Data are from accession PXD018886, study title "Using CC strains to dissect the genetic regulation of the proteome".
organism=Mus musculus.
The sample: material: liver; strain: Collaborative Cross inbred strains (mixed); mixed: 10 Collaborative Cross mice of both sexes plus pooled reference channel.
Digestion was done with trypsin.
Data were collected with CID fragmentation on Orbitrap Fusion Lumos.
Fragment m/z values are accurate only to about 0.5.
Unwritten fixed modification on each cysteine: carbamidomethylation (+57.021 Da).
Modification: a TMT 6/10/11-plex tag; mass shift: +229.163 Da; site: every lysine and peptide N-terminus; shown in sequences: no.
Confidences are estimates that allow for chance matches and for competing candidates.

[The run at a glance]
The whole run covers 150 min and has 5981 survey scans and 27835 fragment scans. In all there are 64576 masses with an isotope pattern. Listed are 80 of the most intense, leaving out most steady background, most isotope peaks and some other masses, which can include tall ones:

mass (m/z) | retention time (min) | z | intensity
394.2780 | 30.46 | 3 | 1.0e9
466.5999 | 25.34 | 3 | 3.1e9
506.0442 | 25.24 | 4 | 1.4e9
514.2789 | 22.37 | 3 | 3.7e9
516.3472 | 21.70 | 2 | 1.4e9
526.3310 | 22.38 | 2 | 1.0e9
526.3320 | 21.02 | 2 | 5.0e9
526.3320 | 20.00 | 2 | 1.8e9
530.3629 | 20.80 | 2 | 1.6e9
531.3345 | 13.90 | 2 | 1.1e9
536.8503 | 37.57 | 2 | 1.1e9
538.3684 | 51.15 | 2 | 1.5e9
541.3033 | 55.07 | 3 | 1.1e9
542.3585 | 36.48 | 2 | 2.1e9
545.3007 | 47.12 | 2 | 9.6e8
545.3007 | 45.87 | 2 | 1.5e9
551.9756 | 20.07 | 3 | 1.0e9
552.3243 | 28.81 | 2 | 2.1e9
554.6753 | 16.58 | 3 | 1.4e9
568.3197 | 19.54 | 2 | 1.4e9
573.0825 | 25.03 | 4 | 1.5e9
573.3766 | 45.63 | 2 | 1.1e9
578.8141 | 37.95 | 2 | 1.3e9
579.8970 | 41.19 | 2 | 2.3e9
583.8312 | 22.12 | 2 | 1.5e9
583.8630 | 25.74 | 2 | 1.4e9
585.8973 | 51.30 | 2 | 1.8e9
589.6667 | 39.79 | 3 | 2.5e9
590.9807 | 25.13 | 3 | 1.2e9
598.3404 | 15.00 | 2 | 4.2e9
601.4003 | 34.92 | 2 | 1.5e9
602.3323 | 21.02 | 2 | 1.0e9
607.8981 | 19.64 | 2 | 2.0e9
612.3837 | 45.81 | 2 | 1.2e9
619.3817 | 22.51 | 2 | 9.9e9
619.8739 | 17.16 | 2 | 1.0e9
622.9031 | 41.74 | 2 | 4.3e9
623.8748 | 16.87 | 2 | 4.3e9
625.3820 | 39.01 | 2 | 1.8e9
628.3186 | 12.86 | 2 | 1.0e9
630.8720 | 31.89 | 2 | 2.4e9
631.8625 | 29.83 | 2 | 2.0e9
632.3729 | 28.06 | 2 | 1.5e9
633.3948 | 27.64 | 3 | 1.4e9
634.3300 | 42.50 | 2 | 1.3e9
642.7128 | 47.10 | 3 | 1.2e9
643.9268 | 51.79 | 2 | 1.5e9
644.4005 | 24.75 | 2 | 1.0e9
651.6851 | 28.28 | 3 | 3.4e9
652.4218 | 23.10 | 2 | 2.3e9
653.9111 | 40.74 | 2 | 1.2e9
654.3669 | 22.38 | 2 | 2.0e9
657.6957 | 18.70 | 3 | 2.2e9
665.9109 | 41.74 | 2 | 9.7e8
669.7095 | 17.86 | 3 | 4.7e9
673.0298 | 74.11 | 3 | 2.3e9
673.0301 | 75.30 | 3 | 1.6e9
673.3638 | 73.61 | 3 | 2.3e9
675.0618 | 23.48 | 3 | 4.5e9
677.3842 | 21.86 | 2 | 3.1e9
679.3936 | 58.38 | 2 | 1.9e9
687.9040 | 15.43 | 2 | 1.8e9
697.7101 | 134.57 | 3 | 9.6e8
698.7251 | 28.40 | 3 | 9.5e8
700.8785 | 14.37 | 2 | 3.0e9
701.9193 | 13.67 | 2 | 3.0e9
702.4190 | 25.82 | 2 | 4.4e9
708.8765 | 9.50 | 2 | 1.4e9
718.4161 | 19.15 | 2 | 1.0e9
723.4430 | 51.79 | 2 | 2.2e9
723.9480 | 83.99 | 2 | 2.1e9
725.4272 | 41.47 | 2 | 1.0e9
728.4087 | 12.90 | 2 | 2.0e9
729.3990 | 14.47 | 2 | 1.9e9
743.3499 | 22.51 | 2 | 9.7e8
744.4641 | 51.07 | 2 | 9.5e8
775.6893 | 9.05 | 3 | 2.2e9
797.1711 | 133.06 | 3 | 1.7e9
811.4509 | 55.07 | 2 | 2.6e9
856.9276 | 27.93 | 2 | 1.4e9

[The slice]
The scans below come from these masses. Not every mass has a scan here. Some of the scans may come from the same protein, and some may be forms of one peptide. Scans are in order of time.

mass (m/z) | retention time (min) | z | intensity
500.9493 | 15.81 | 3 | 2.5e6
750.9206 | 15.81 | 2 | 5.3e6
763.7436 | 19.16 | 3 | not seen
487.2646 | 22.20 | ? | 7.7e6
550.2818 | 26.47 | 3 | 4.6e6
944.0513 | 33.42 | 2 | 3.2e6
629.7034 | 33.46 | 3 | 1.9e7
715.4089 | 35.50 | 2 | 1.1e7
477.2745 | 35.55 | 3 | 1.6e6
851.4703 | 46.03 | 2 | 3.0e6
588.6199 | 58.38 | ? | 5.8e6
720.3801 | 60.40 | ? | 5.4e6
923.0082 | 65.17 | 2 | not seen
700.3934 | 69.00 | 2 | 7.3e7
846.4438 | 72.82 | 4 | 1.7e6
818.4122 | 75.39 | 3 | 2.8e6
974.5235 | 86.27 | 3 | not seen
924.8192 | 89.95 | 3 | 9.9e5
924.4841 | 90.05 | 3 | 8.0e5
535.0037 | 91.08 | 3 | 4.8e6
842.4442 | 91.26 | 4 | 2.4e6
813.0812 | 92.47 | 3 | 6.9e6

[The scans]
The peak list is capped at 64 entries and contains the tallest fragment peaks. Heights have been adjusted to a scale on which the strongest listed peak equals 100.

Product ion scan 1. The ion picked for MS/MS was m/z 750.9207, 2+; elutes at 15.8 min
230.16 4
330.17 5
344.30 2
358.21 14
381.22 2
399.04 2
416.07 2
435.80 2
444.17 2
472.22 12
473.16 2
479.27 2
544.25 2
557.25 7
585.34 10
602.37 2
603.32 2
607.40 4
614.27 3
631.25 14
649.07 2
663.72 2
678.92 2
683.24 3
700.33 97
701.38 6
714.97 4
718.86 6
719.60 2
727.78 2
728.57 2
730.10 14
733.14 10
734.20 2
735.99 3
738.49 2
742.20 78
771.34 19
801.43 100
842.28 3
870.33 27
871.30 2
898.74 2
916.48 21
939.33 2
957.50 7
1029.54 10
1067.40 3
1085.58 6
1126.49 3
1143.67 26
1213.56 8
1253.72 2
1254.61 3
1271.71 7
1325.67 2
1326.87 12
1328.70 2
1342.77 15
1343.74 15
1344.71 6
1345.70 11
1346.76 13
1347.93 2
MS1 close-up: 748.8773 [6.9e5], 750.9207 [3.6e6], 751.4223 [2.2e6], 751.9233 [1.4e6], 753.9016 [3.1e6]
Top candidate: QNLDAVSQQLR
How sure: 0.99
Assignments:
801.43	y7
700.33	b4
742.20	parent-H2O^2
870.33	b6
1143.67	y10
916.48	y8
771.34	b5
358.21	b1
631.25	y5
472.22	b2
1326.87	b10
1029.54	y9
585.34	b3
1213.56	b9
957.50	b7
557.25	a3
1085.58	b8
701.38	b4 iso1
330.17	a1
683.24	b4-NH3
614.27	y5-NH3
1067.40	b8-H2O
1126.49	y10-NH3
871.30	b6 iso1
544.25	y4
473.16	b2 iso1

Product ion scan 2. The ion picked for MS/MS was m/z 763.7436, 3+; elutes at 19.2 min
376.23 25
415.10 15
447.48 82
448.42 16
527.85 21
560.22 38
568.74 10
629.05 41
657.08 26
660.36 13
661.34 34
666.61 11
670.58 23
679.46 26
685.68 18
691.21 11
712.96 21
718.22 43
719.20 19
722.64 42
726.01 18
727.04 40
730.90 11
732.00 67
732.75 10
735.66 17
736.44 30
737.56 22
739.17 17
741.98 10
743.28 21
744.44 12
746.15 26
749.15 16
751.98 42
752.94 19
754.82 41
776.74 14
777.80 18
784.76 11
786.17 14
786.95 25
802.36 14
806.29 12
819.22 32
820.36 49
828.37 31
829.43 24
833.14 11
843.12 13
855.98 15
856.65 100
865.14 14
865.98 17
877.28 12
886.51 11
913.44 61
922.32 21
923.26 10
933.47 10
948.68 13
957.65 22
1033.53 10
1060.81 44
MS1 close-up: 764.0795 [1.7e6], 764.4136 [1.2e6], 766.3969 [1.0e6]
Top candidate: CTVTHPESDTLTGTIAK
How sure: 0.99
Assignments:
447.48	y2
718.22	y5
629.05	b9^2
560.22	y3
661.34	y4
819.22	y6
828.37	b5
679.46	b10^2
376.23	y1
957.65	b16^2
719.20	y5 iso1
448.42	y2 iso1
802.36	y6-NH3
691.21	b4
1033.53	y8

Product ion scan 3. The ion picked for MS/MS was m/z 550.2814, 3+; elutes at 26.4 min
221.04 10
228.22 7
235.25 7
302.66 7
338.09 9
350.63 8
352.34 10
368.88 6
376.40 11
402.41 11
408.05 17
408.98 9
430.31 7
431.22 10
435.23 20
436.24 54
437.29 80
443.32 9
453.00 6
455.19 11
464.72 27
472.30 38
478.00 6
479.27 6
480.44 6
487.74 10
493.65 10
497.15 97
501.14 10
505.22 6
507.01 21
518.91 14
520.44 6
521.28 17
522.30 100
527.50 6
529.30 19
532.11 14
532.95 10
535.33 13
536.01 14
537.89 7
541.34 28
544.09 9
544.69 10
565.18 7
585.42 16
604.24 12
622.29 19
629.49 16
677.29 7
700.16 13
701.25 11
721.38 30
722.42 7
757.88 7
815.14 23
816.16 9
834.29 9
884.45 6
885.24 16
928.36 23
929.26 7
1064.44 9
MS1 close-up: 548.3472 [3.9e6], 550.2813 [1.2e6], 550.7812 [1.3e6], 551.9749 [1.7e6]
Top candidate: YQTVIDDICHR
How sure: 0.99
Assignments:
472.30	y3
721.38	b4
464.72	y7^2
928.36	y7
815.14	y6
622.29	b3
521.28	b2
408.05	y6^2
585.42	y4
700.16	y5
604.24	b3-H2O
455.19	y3-NH3
816.16	y6 iso1
834.29	b5
1064.44	b7
350.63	y5^2
929.26	y7 iso1
722.42	b4 iso1
505.22	y8-H2O^2

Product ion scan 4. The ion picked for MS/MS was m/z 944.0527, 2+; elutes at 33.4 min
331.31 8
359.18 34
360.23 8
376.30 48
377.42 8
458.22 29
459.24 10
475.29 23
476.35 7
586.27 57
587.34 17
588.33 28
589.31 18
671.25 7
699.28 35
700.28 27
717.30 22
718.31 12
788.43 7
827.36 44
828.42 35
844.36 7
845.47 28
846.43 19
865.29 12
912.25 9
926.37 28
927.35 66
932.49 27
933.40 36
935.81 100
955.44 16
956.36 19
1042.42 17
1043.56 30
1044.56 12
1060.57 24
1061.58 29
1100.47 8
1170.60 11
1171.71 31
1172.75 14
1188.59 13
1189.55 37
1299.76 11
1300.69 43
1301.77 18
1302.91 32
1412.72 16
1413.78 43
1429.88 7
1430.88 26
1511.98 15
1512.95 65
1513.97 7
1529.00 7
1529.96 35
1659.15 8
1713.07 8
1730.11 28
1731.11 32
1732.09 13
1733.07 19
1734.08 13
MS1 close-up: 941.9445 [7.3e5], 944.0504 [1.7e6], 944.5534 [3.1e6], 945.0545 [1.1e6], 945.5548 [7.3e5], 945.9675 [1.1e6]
Top candidate: EVQLQQSGAELVK
How sure: 0.99
Assignments:
935.81	parent-NH3^2
586.27	b3
376.30	y1
827.36	b5
699.28	b4
359.18	b1
1043.56	y8-NH3
458.22	b2
845.47	y6
588.33	y3
932.49	y7
1060.57	y8
475.29	y2
717.30	y4
846.43	y6 iso1
1042.42	b7
587.34	b3 iso1
1412.72	b11
955.44	b6
1188.59	y9
718.31	y4 iso1
1044.56	y8-NH3 iso1
1299.76	b10
1170.60	b9
459.24	b2 iso1
360.23	b1 iso1
377.42	y1 iso1
788.43	y5
476.35	y2 iso1
671.25	a4
1429.88	y11
1529.00	y12

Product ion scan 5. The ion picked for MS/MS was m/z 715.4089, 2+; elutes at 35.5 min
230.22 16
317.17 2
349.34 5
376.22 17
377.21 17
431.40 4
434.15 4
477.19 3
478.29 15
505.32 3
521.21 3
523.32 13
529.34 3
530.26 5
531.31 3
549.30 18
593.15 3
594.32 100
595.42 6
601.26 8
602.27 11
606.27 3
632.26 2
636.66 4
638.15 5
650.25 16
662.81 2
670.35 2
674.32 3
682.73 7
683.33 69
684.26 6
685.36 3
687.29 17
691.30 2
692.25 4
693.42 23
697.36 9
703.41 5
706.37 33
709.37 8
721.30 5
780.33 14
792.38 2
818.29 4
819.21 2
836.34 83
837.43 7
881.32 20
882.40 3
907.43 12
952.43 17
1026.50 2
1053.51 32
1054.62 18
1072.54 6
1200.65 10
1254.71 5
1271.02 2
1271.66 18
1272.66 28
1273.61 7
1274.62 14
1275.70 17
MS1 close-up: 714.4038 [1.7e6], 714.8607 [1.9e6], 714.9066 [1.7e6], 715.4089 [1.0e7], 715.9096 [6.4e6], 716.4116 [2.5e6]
Top candidate: FTATADAFK
How sure: 0.99
Assignments:
594.32	y3
836.34	b6
706.37	parent-H2O^2
1053.51	y8
881.32	y6
1054.62	y8 iso1
549.30	b3
377.21	b1
376.22	y1
952.43	y7
650.25	b4
478.29	b2
780.33	y5
523.32	y2
907.43	b7
709.37	y4
837.43	b6 iso1
595.42	y3 iso1
349.34	a1
721.30	b5
703.41	b5-H2O
692.25	y4-NH3
818.29	b6-H2O
521.21	a3
505.32	y2-H2O
882.40	y6 iso1
691.30	y4-H2O
819.21	b6-H2O iso1
1026.50	a8
632.26	b4-H2O

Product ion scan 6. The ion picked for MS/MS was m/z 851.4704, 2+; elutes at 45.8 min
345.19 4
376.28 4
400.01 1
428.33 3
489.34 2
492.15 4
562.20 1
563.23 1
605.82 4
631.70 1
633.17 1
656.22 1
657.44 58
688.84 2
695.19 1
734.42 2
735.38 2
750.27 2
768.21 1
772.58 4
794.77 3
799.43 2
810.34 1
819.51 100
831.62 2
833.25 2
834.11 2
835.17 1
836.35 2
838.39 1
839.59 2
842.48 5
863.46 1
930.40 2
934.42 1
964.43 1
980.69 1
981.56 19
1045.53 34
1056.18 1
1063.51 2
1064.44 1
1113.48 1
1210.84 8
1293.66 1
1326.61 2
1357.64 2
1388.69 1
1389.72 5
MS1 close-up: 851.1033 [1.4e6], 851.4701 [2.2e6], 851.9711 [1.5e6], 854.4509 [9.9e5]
Top candidate: DM[Oxidation]PPLMDPALK
How sure: 0.99
Assignments:
657.44	y4
1045.53	b7
1210.84	y9
842.48	parent-H2O^2
772.58	y5
345.19	b1
376.28	y1
605.82	y9^2
492.15	b2
1326.61	b10
489.34	y2
799.43	b5

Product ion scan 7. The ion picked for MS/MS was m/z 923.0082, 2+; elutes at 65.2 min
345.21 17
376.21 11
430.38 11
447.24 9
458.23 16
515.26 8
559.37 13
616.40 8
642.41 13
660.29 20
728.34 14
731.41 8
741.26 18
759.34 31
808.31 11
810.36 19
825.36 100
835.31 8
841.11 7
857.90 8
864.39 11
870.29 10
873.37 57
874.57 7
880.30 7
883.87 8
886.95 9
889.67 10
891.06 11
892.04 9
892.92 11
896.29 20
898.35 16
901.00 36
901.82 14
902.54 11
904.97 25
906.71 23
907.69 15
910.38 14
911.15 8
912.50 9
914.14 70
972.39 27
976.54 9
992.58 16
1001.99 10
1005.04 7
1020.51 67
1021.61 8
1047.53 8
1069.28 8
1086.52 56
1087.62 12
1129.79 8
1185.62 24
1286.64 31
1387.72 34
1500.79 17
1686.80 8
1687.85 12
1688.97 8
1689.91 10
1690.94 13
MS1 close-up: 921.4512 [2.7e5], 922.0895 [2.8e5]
Top candidate: DITTVNFPPALASGGR
How sure: 0.99
Assignments:
825.36	y9
914.14	parent-H2O^2
1020.51	b7
873.37	b6
1086.52	y11
1387.72	y14
759.34	b5
1286.64	y13
972.39	y10
1185.62	y12
660.29	b4
345.21	b1
1500.79	y15
992.58	a7
458.23	b2
728.34	y8
559.37	b3
642.41	b4-H2O
1087.62	y11 iso1
430.38	a2
376.21	y4
447.24	y5
1021.61	b7 iso1
731.41	a5

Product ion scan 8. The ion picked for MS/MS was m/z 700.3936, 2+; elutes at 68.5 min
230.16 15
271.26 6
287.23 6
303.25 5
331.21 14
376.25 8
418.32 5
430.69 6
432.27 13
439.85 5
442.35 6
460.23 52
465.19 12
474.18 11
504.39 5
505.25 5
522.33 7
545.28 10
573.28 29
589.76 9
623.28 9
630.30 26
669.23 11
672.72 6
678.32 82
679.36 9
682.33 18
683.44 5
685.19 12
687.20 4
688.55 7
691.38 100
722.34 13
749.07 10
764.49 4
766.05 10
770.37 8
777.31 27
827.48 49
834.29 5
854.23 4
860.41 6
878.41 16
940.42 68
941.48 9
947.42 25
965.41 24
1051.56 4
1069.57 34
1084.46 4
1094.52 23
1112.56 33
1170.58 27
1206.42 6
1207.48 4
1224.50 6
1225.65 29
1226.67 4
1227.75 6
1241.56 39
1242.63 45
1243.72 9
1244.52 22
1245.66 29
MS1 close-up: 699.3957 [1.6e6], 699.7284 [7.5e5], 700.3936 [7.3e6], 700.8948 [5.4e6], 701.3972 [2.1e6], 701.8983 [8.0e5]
Top candidate: TELGFTSFIR
How sure: 0.99
Assignments:
691.38	parent-H2O^2
940.42	y8
460.23	b2
827.48	y7
1069.57	y9
1112.56	b8
573.28	b3
1225.65	b9
777.31	b5
630.30	b4
947.42	b7-H2O
965.41	b7
1094.52	b8-H2O
878.41	b6
331.21	b1
432.27	a2
545.28	a3
941.48	y8 iso1
623.28	y5
770.37	y6
522.33	y4
271.26	y2-NH3
860.41	b6-H2O
442.35	b2-H2O
505.25	y4-NH3
504.39	y4-H2O
418.32	y3-NH3
1051.56	y9-H2O
1084.46	a8
1226.67	b9 iso1

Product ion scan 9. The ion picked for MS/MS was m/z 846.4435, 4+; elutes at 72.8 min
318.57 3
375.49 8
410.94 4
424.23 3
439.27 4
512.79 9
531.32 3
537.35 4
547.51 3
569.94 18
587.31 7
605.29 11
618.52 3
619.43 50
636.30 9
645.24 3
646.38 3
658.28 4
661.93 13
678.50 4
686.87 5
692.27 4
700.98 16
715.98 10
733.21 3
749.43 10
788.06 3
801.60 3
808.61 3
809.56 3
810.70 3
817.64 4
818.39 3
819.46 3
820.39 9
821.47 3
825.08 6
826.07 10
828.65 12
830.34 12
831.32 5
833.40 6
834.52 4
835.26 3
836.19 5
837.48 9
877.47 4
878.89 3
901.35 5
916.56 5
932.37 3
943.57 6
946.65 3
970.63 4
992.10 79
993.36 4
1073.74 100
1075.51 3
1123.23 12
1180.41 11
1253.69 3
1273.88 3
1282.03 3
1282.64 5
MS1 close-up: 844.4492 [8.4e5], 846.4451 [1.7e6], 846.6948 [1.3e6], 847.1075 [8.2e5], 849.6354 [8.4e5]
Top candidate: GHIVLAGM[Oxidation]NVYPSEFENIKEEYNVR
How sure: 0.99
Assignments:
1073.74	y15^2
992.10	y14^2
619.43	b10^2
569.94	b9^2
700.98	b11^2
661.93	y14^3
830.34	y18-H2O^3 or y18-NH3^3
1123.23	y16^2
1180.41	y17^2
715.98	y15^3
749.43	b5 or b12^2
820.39	b6
636.30	b4
512.79	b8^2
375.49	b5^2
537.35	b3
877.47	b7
1282.03	y19^2
821.47	b6 iso1
424.23	b2
1253.69	y18^2

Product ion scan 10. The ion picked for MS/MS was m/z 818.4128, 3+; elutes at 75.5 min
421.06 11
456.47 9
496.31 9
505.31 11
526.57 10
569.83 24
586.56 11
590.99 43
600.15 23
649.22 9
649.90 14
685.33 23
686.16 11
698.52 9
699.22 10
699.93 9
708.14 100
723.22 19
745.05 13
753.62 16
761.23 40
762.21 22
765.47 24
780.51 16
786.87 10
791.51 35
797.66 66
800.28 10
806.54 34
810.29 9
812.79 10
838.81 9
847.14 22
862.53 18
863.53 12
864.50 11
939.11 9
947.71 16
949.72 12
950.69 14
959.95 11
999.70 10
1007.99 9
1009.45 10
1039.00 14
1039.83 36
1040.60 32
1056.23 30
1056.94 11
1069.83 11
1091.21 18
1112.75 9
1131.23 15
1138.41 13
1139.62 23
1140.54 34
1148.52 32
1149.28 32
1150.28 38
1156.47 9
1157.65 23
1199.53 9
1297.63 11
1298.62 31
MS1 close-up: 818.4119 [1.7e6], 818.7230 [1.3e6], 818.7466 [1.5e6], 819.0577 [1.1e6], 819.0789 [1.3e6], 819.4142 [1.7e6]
Top candidate: VINEPGETEVFM[Oxidation]TPQDFVR
How sure: 0.90
Assignments:
590.99	b9-H2O^2
761.23	y6
1140.54	b18^2
765.47	b5-NH3
600.15	b9^2
685.33	b4
762.21	y6 iso1
847.14	b13^2
723.22	b11^2
862.53	y7
1131.23	b18-H2O^2
949.72	y16^2
863.53	y7 iso1
505.31	y8^2
686.16	b4 iso1
421.06	y3
1297.63	b10
1009.45	y8
649.22	b10^2
1156.47	y9

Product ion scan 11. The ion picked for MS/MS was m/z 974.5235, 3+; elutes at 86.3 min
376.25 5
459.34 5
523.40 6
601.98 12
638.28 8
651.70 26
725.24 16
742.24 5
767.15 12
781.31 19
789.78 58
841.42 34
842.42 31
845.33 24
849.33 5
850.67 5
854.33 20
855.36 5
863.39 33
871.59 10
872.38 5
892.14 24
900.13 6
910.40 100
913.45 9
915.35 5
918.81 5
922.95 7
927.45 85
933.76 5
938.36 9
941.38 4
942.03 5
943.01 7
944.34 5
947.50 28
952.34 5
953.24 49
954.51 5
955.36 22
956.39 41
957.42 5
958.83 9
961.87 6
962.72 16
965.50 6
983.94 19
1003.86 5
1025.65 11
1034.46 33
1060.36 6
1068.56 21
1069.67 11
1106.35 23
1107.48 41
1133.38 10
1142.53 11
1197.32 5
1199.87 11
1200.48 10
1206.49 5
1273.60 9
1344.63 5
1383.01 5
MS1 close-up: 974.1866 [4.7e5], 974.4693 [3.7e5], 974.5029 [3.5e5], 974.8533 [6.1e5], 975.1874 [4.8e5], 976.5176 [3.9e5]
Top candidate: IKEN[Deamidated]MQVFEFQLTSEDM[Oxidation]K
How sure: 0.60
Also possible: IKENMQVFEFQ[Deamidated]LTSEDM[Oxidation]K 0.15; IKENMQ[Deamidated]VFEFQLTSEDM[Oxidation]K 0.10; another sequence or form 0.15
Assignments (first sequence):
927.45	b11^2
789.78	b9^2
1034.46	b13^2
863.39	b10^2
651.70	b7^2
955.36	y6
1068.56	y7
854.33	y5
983.94	b12^2
781.31	b9-NH3^2 or b9-H2O^2
725.24	b8^2
767.15	y4
1025.65	b13-H2O^2
1199.87	b16^2
1142.53	b15^2
1069.67	y7 iso1
938.36	y6-NH3
1273.60	b17^2
638.28	y3
523.40	y2
376.25	y1
855.36	y5 iso1
944.34	b4

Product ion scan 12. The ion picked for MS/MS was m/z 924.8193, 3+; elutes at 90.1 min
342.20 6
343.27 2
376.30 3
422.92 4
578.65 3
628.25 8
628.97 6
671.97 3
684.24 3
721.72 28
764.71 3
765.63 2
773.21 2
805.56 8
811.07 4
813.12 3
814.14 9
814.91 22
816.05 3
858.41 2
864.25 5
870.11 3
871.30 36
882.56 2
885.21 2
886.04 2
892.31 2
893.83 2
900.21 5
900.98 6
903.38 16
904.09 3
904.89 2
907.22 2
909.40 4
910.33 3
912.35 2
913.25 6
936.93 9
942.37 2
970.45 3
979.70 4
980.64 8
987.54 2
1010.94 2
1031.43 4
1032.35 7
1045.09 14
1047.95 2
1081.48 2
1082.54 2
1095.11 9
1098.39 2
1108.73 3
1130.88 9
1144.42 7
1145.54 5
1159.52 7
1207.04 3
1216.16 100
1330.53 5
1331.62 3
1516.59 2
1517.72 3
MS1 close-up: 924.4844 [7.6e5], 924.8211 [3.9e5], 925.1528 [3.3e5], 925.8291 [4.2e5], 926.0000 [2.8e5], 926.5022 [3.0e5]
Top candidate: LSGKPTNVSVSVIMSEGDGICY picked at isotope +1
How sure: 0.75
Also possible: LSGKPTN[Deamidated]VSVSVIMSEGDGICY 0.20
Either deamidation, or the instrument picked a heavier isotope.
Assignments (first sequence):
1216.16	b20^2
871.30	b13^2
721.72	b10^2
814.91	b12^2
1045.09	b16^2
936.93	b14^2
1130.88	b18^2
628.25	b8^2
805.56	b12-H2O^2
1144.42	y10
342.20	y2
900.21	y8
1145.54	y10 iso1
1330.53	y12
1031.43	y9
684.24	y6
1331.62	y12 iso1
671.97	b9^2
1516.59	y14

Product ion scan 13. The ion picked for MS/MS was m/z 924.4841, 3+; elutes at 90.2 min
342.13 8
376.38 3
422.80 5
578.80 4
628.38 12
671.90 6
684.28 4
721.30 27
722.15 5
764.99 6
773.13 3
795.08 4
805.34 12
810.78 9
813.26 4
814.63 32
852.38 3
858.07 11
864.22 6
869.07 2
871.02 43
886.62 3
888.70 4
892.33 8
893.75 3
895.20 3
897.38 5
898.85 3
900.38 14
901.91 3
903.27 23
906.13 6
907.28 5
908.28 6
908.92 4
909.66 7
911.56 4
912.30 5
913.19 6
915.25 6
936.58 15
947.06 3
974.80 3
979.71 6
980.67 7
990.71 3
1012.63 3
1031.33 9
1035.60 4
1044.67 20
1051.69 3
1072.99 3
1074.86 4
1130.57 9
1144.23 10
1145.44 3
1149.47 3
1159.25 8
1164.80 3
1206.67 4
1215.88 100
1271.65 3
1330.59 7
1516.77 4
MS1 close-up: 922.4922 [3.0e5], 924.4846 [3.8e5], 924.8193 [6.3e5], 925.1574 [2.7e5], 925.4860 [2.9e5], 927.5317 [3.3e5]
Top candidate: LSGKPTNVSVSVIMSEGDGICY
How sure: 0.99
Assignments:
1215.88	b20^2
871.02	b13^2
814.63	b12^2
721.30	b10^2
1044.67	b16^2
936.58	b14^2
900.38	y8
628.38	b8^2
1031.33	y9
1130.57	b18^2
1159.25	b19^2
342.13	y2
1330.59	y12
764.99	b11^2
671.90	b9^2
422.80	b4^2
684.28	y6
1516.77	y14
1035.60	b16-H2O^2
813.26	y7

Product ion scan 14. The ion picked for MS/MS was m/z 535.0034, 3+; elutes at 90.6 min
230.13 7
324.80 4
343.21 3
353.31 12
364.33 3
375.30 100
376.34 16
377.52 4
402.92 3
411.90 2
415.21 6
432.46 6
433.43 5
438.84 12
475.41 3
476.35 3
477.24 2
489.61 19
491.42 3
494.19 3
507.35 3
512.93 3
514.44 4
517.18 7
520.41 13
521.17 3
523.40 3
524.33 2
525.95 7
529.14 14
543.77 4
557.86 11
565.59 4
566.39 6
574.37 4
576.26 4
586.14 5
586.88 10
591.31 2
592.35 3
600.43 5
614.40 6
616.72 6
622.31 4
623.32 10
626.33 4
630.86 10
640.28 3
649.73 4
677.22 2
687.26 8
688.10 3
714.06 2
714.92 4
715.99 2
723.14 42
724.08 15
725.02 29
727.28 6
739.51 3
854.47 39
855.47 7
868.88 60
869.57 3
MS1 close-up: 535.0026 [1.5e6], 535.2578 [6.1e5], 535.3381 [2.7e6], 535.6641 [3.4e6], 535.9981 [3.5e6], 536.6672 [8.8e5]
Top candidate: ILGLLDTHLK + a sodium ion in place of a proton (+21.982 Da) (site open)
How sure: 0.40
Also possible: another sequence or form 0.60
Assignments:
529.14	parent-H2O^3
438.84	b6^2
557.86	b8^2
630.86	y9^2
739.51	b5
343.21	b1

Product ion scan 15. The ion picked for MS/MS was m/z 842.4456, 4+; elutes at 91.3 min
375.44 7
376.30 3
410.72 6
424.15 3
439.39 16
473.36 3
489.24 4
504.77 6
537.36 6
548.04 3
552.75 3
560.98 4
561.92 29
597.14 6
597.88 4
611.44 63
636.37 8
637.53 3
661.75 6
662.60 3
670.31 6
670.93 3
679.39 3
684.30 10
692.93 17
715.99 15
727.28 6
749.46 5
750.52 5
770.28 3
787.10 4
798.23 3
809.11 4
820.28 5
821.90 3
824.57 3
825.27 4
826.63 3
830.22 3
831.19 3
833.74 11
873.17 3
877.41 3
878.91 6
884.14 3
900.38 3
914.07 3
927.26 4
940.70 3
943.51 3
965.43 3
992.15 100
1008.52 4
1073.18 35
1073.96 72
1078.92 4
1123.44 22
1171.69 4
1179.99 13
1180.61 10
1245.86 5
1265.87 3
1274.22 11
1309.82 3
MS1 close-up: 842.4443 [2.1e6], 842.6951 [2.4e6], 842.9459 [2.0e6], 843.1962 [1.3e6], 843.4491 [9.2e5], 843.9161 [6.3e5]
Against scan 9, the neutral mass is about 15.99 Da lighter. Shared peaks include that scan's b3, b4, b7, y14^2, y15^2, y15^3, y16^2 and y17^2. Shifted by that mass, divided by the ion's charge: scan 9's b9^2 to 561.92, b10^2 to 611.44, b11^2 to 692.93, y19^2 to 1274.22.
Top candidate: GHIVLAGMNVYPSEFENIKEEYNVR
How sure: 0.99
Assignments:
992.15	y14^2
1073.96	y15^2
611.44	b10^2
561.92	b9^2
1123.44	y16^2
692.93	b11^2
439.39	b7^2
715.99	y15^3
1179.99	y17^2
1274.22	y19^2
636.37	b4
537.36	b3
749.46	b5
1008.52	b8
943.51	y13^2
424.15	b2
637.53	b4 iso1
877.41	b7
1309.82	y20^2

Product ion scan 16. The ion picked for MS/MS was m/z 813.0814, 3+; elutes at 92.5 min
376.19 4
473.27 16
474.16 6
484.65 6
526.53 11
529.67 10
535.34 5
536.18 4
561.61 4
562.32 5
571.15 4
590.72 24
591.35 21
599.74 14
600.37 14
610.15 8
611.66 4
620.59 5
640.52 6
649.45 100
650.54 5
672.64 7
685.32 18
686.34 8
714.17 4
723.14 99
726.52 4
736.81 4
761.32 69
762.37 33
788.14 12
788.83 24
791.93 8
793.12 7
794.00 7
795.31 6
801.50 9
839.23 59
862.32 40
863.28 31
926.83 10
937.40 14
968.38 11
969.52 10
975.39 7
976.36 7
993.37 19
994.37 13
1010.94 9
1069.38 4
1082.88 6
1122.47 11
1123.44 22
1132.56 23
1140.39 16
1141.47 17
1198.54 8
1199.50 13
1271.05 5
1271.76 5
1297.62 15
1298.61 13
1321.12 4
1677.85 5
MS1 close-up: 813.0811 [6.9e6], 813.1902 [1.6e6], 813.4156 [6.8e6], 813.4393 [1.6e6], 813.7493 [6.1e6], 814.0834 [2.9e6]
Against scan 10, this peptide measures about 15.99 Da lighter. Shared peaks include that scan's b4, b9^2, b10, b10^2, b11^2, y6 and y7. Shifted by that mass, divided by the ion's charge: scan 10's b13^2 to 839.23, y8 to 993.37, y9 to 1140.39.
Top candidate: VINEPGETEVFMTPQDFVR
How sure: 0.99
Assignments:
649.45	b10^2
723.14	b11^2
761.32	y6
839.23	b13^2
862.32	y7
762.37	y6 iso1
590.72	b9-H2O^2
788.83	b12^2
993.37	y8
685.32	b4
1140.39	y9
1297.62	b10
599.74	b9^2
994.37	y8 iso1
1298.61	b10 iso1
968.38	b7
1122.47	y9-H2O
686.34	b4 iso1
1198.54	b9
975.39	y8-H2O
484.65	b7^2
1082.88	b17^2
1069.38	b8
571.15	y9^2

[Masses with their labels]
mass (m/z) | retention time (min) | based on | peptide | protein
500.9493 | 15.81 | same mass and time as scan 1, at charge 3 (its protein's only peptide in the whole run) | QNLDAVSQQLR | Mad1l1 (rests on one peptide)
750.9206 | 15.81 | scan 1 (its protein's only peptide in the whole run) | QNLDAVSQQLR | Mad1l1 (rests on one peptide)
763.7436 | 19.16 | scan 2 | CTVTHPESDTLTGTIAK | Ig-like domain-containing protein (Q2TAW9)
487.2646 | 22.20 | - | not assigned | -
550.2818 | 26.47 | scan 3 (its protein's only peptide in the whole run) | YQTVIDDICHR | Fdft1 (rests on one peptide)
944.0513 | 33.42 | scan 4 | EVQLQQSGAELVK | a variant or close relative of Ig-like domain-containing protein (Q2TAW9)
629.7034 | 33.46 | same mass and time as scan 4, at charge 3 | EVQLQQSGAELVK | a variant or close relative of Ig-like domain-containing protein (Q2TAW9)
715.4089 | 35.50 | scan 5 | FTATADAFK | Pdia5
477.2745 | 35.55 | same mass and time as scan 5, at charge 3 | FTATADAFK | Pdia5
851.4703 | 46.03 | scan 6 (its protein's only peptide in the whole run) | DM[Oxidation]PPLMDPALK | Gstt3 (rests on one peptide)
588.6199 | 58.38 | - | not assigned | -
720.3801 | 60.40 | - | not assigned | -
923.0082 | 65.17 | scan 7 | DITTVNFPPALASGGR | Ig-like domain-containing protein (Q2TAW9)
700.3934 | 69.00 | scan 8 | TELGFTSFIR | Pdia5
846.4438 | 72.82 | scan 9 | GHIVLAGM[Oxidation]NVYPSEFENIKEEYNVR | Pdia5
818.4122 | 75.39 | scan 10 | VINEPGETEVFM[Oxidation]TPQDFVR | Micu1
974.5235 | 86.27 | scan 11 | IKEN[Deamidated]MQVFEFQLTSEDM[Oxidation]K (uncertain) | Akr1c6
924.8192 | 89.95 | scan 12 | LSGKPTNVSVSVIMSEGDGICY picked at isotope +1 (uncertain) | Ig-like domain-containing protein (Q2TAW9)
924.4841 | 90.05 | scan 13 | LSGKPTNVSVSVIMSEGDGICY | Ig-like domain-containing protein (Q2TAW9)
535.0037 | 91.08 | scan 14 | ILGLLDTHLK with a sodium ion in place of a proton (+21.982 Da) (unlocalised) (only a guess) | Eef1g, if the peptide is right
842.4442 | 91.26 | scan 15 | GHIVLAGMNVYPSEFENIKEEYNVR | Pdia5
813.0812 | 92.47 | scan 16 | VINEPGETEVFMTPQDFVR | Micu1

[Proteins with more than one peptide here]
- Scans 2, 4, 7, 12 and 13: 4 peptides of Ig-like domain-containing protein (Q2TAW9) or of its close relatives.
- Scans 5, 8, 9 and 15: 3 peptides of Protein disulfide-isomerase A5 (Pdia5, Q921X9). These scans cover residues 199-223, 434-442 and 491-500 of its 517 residues.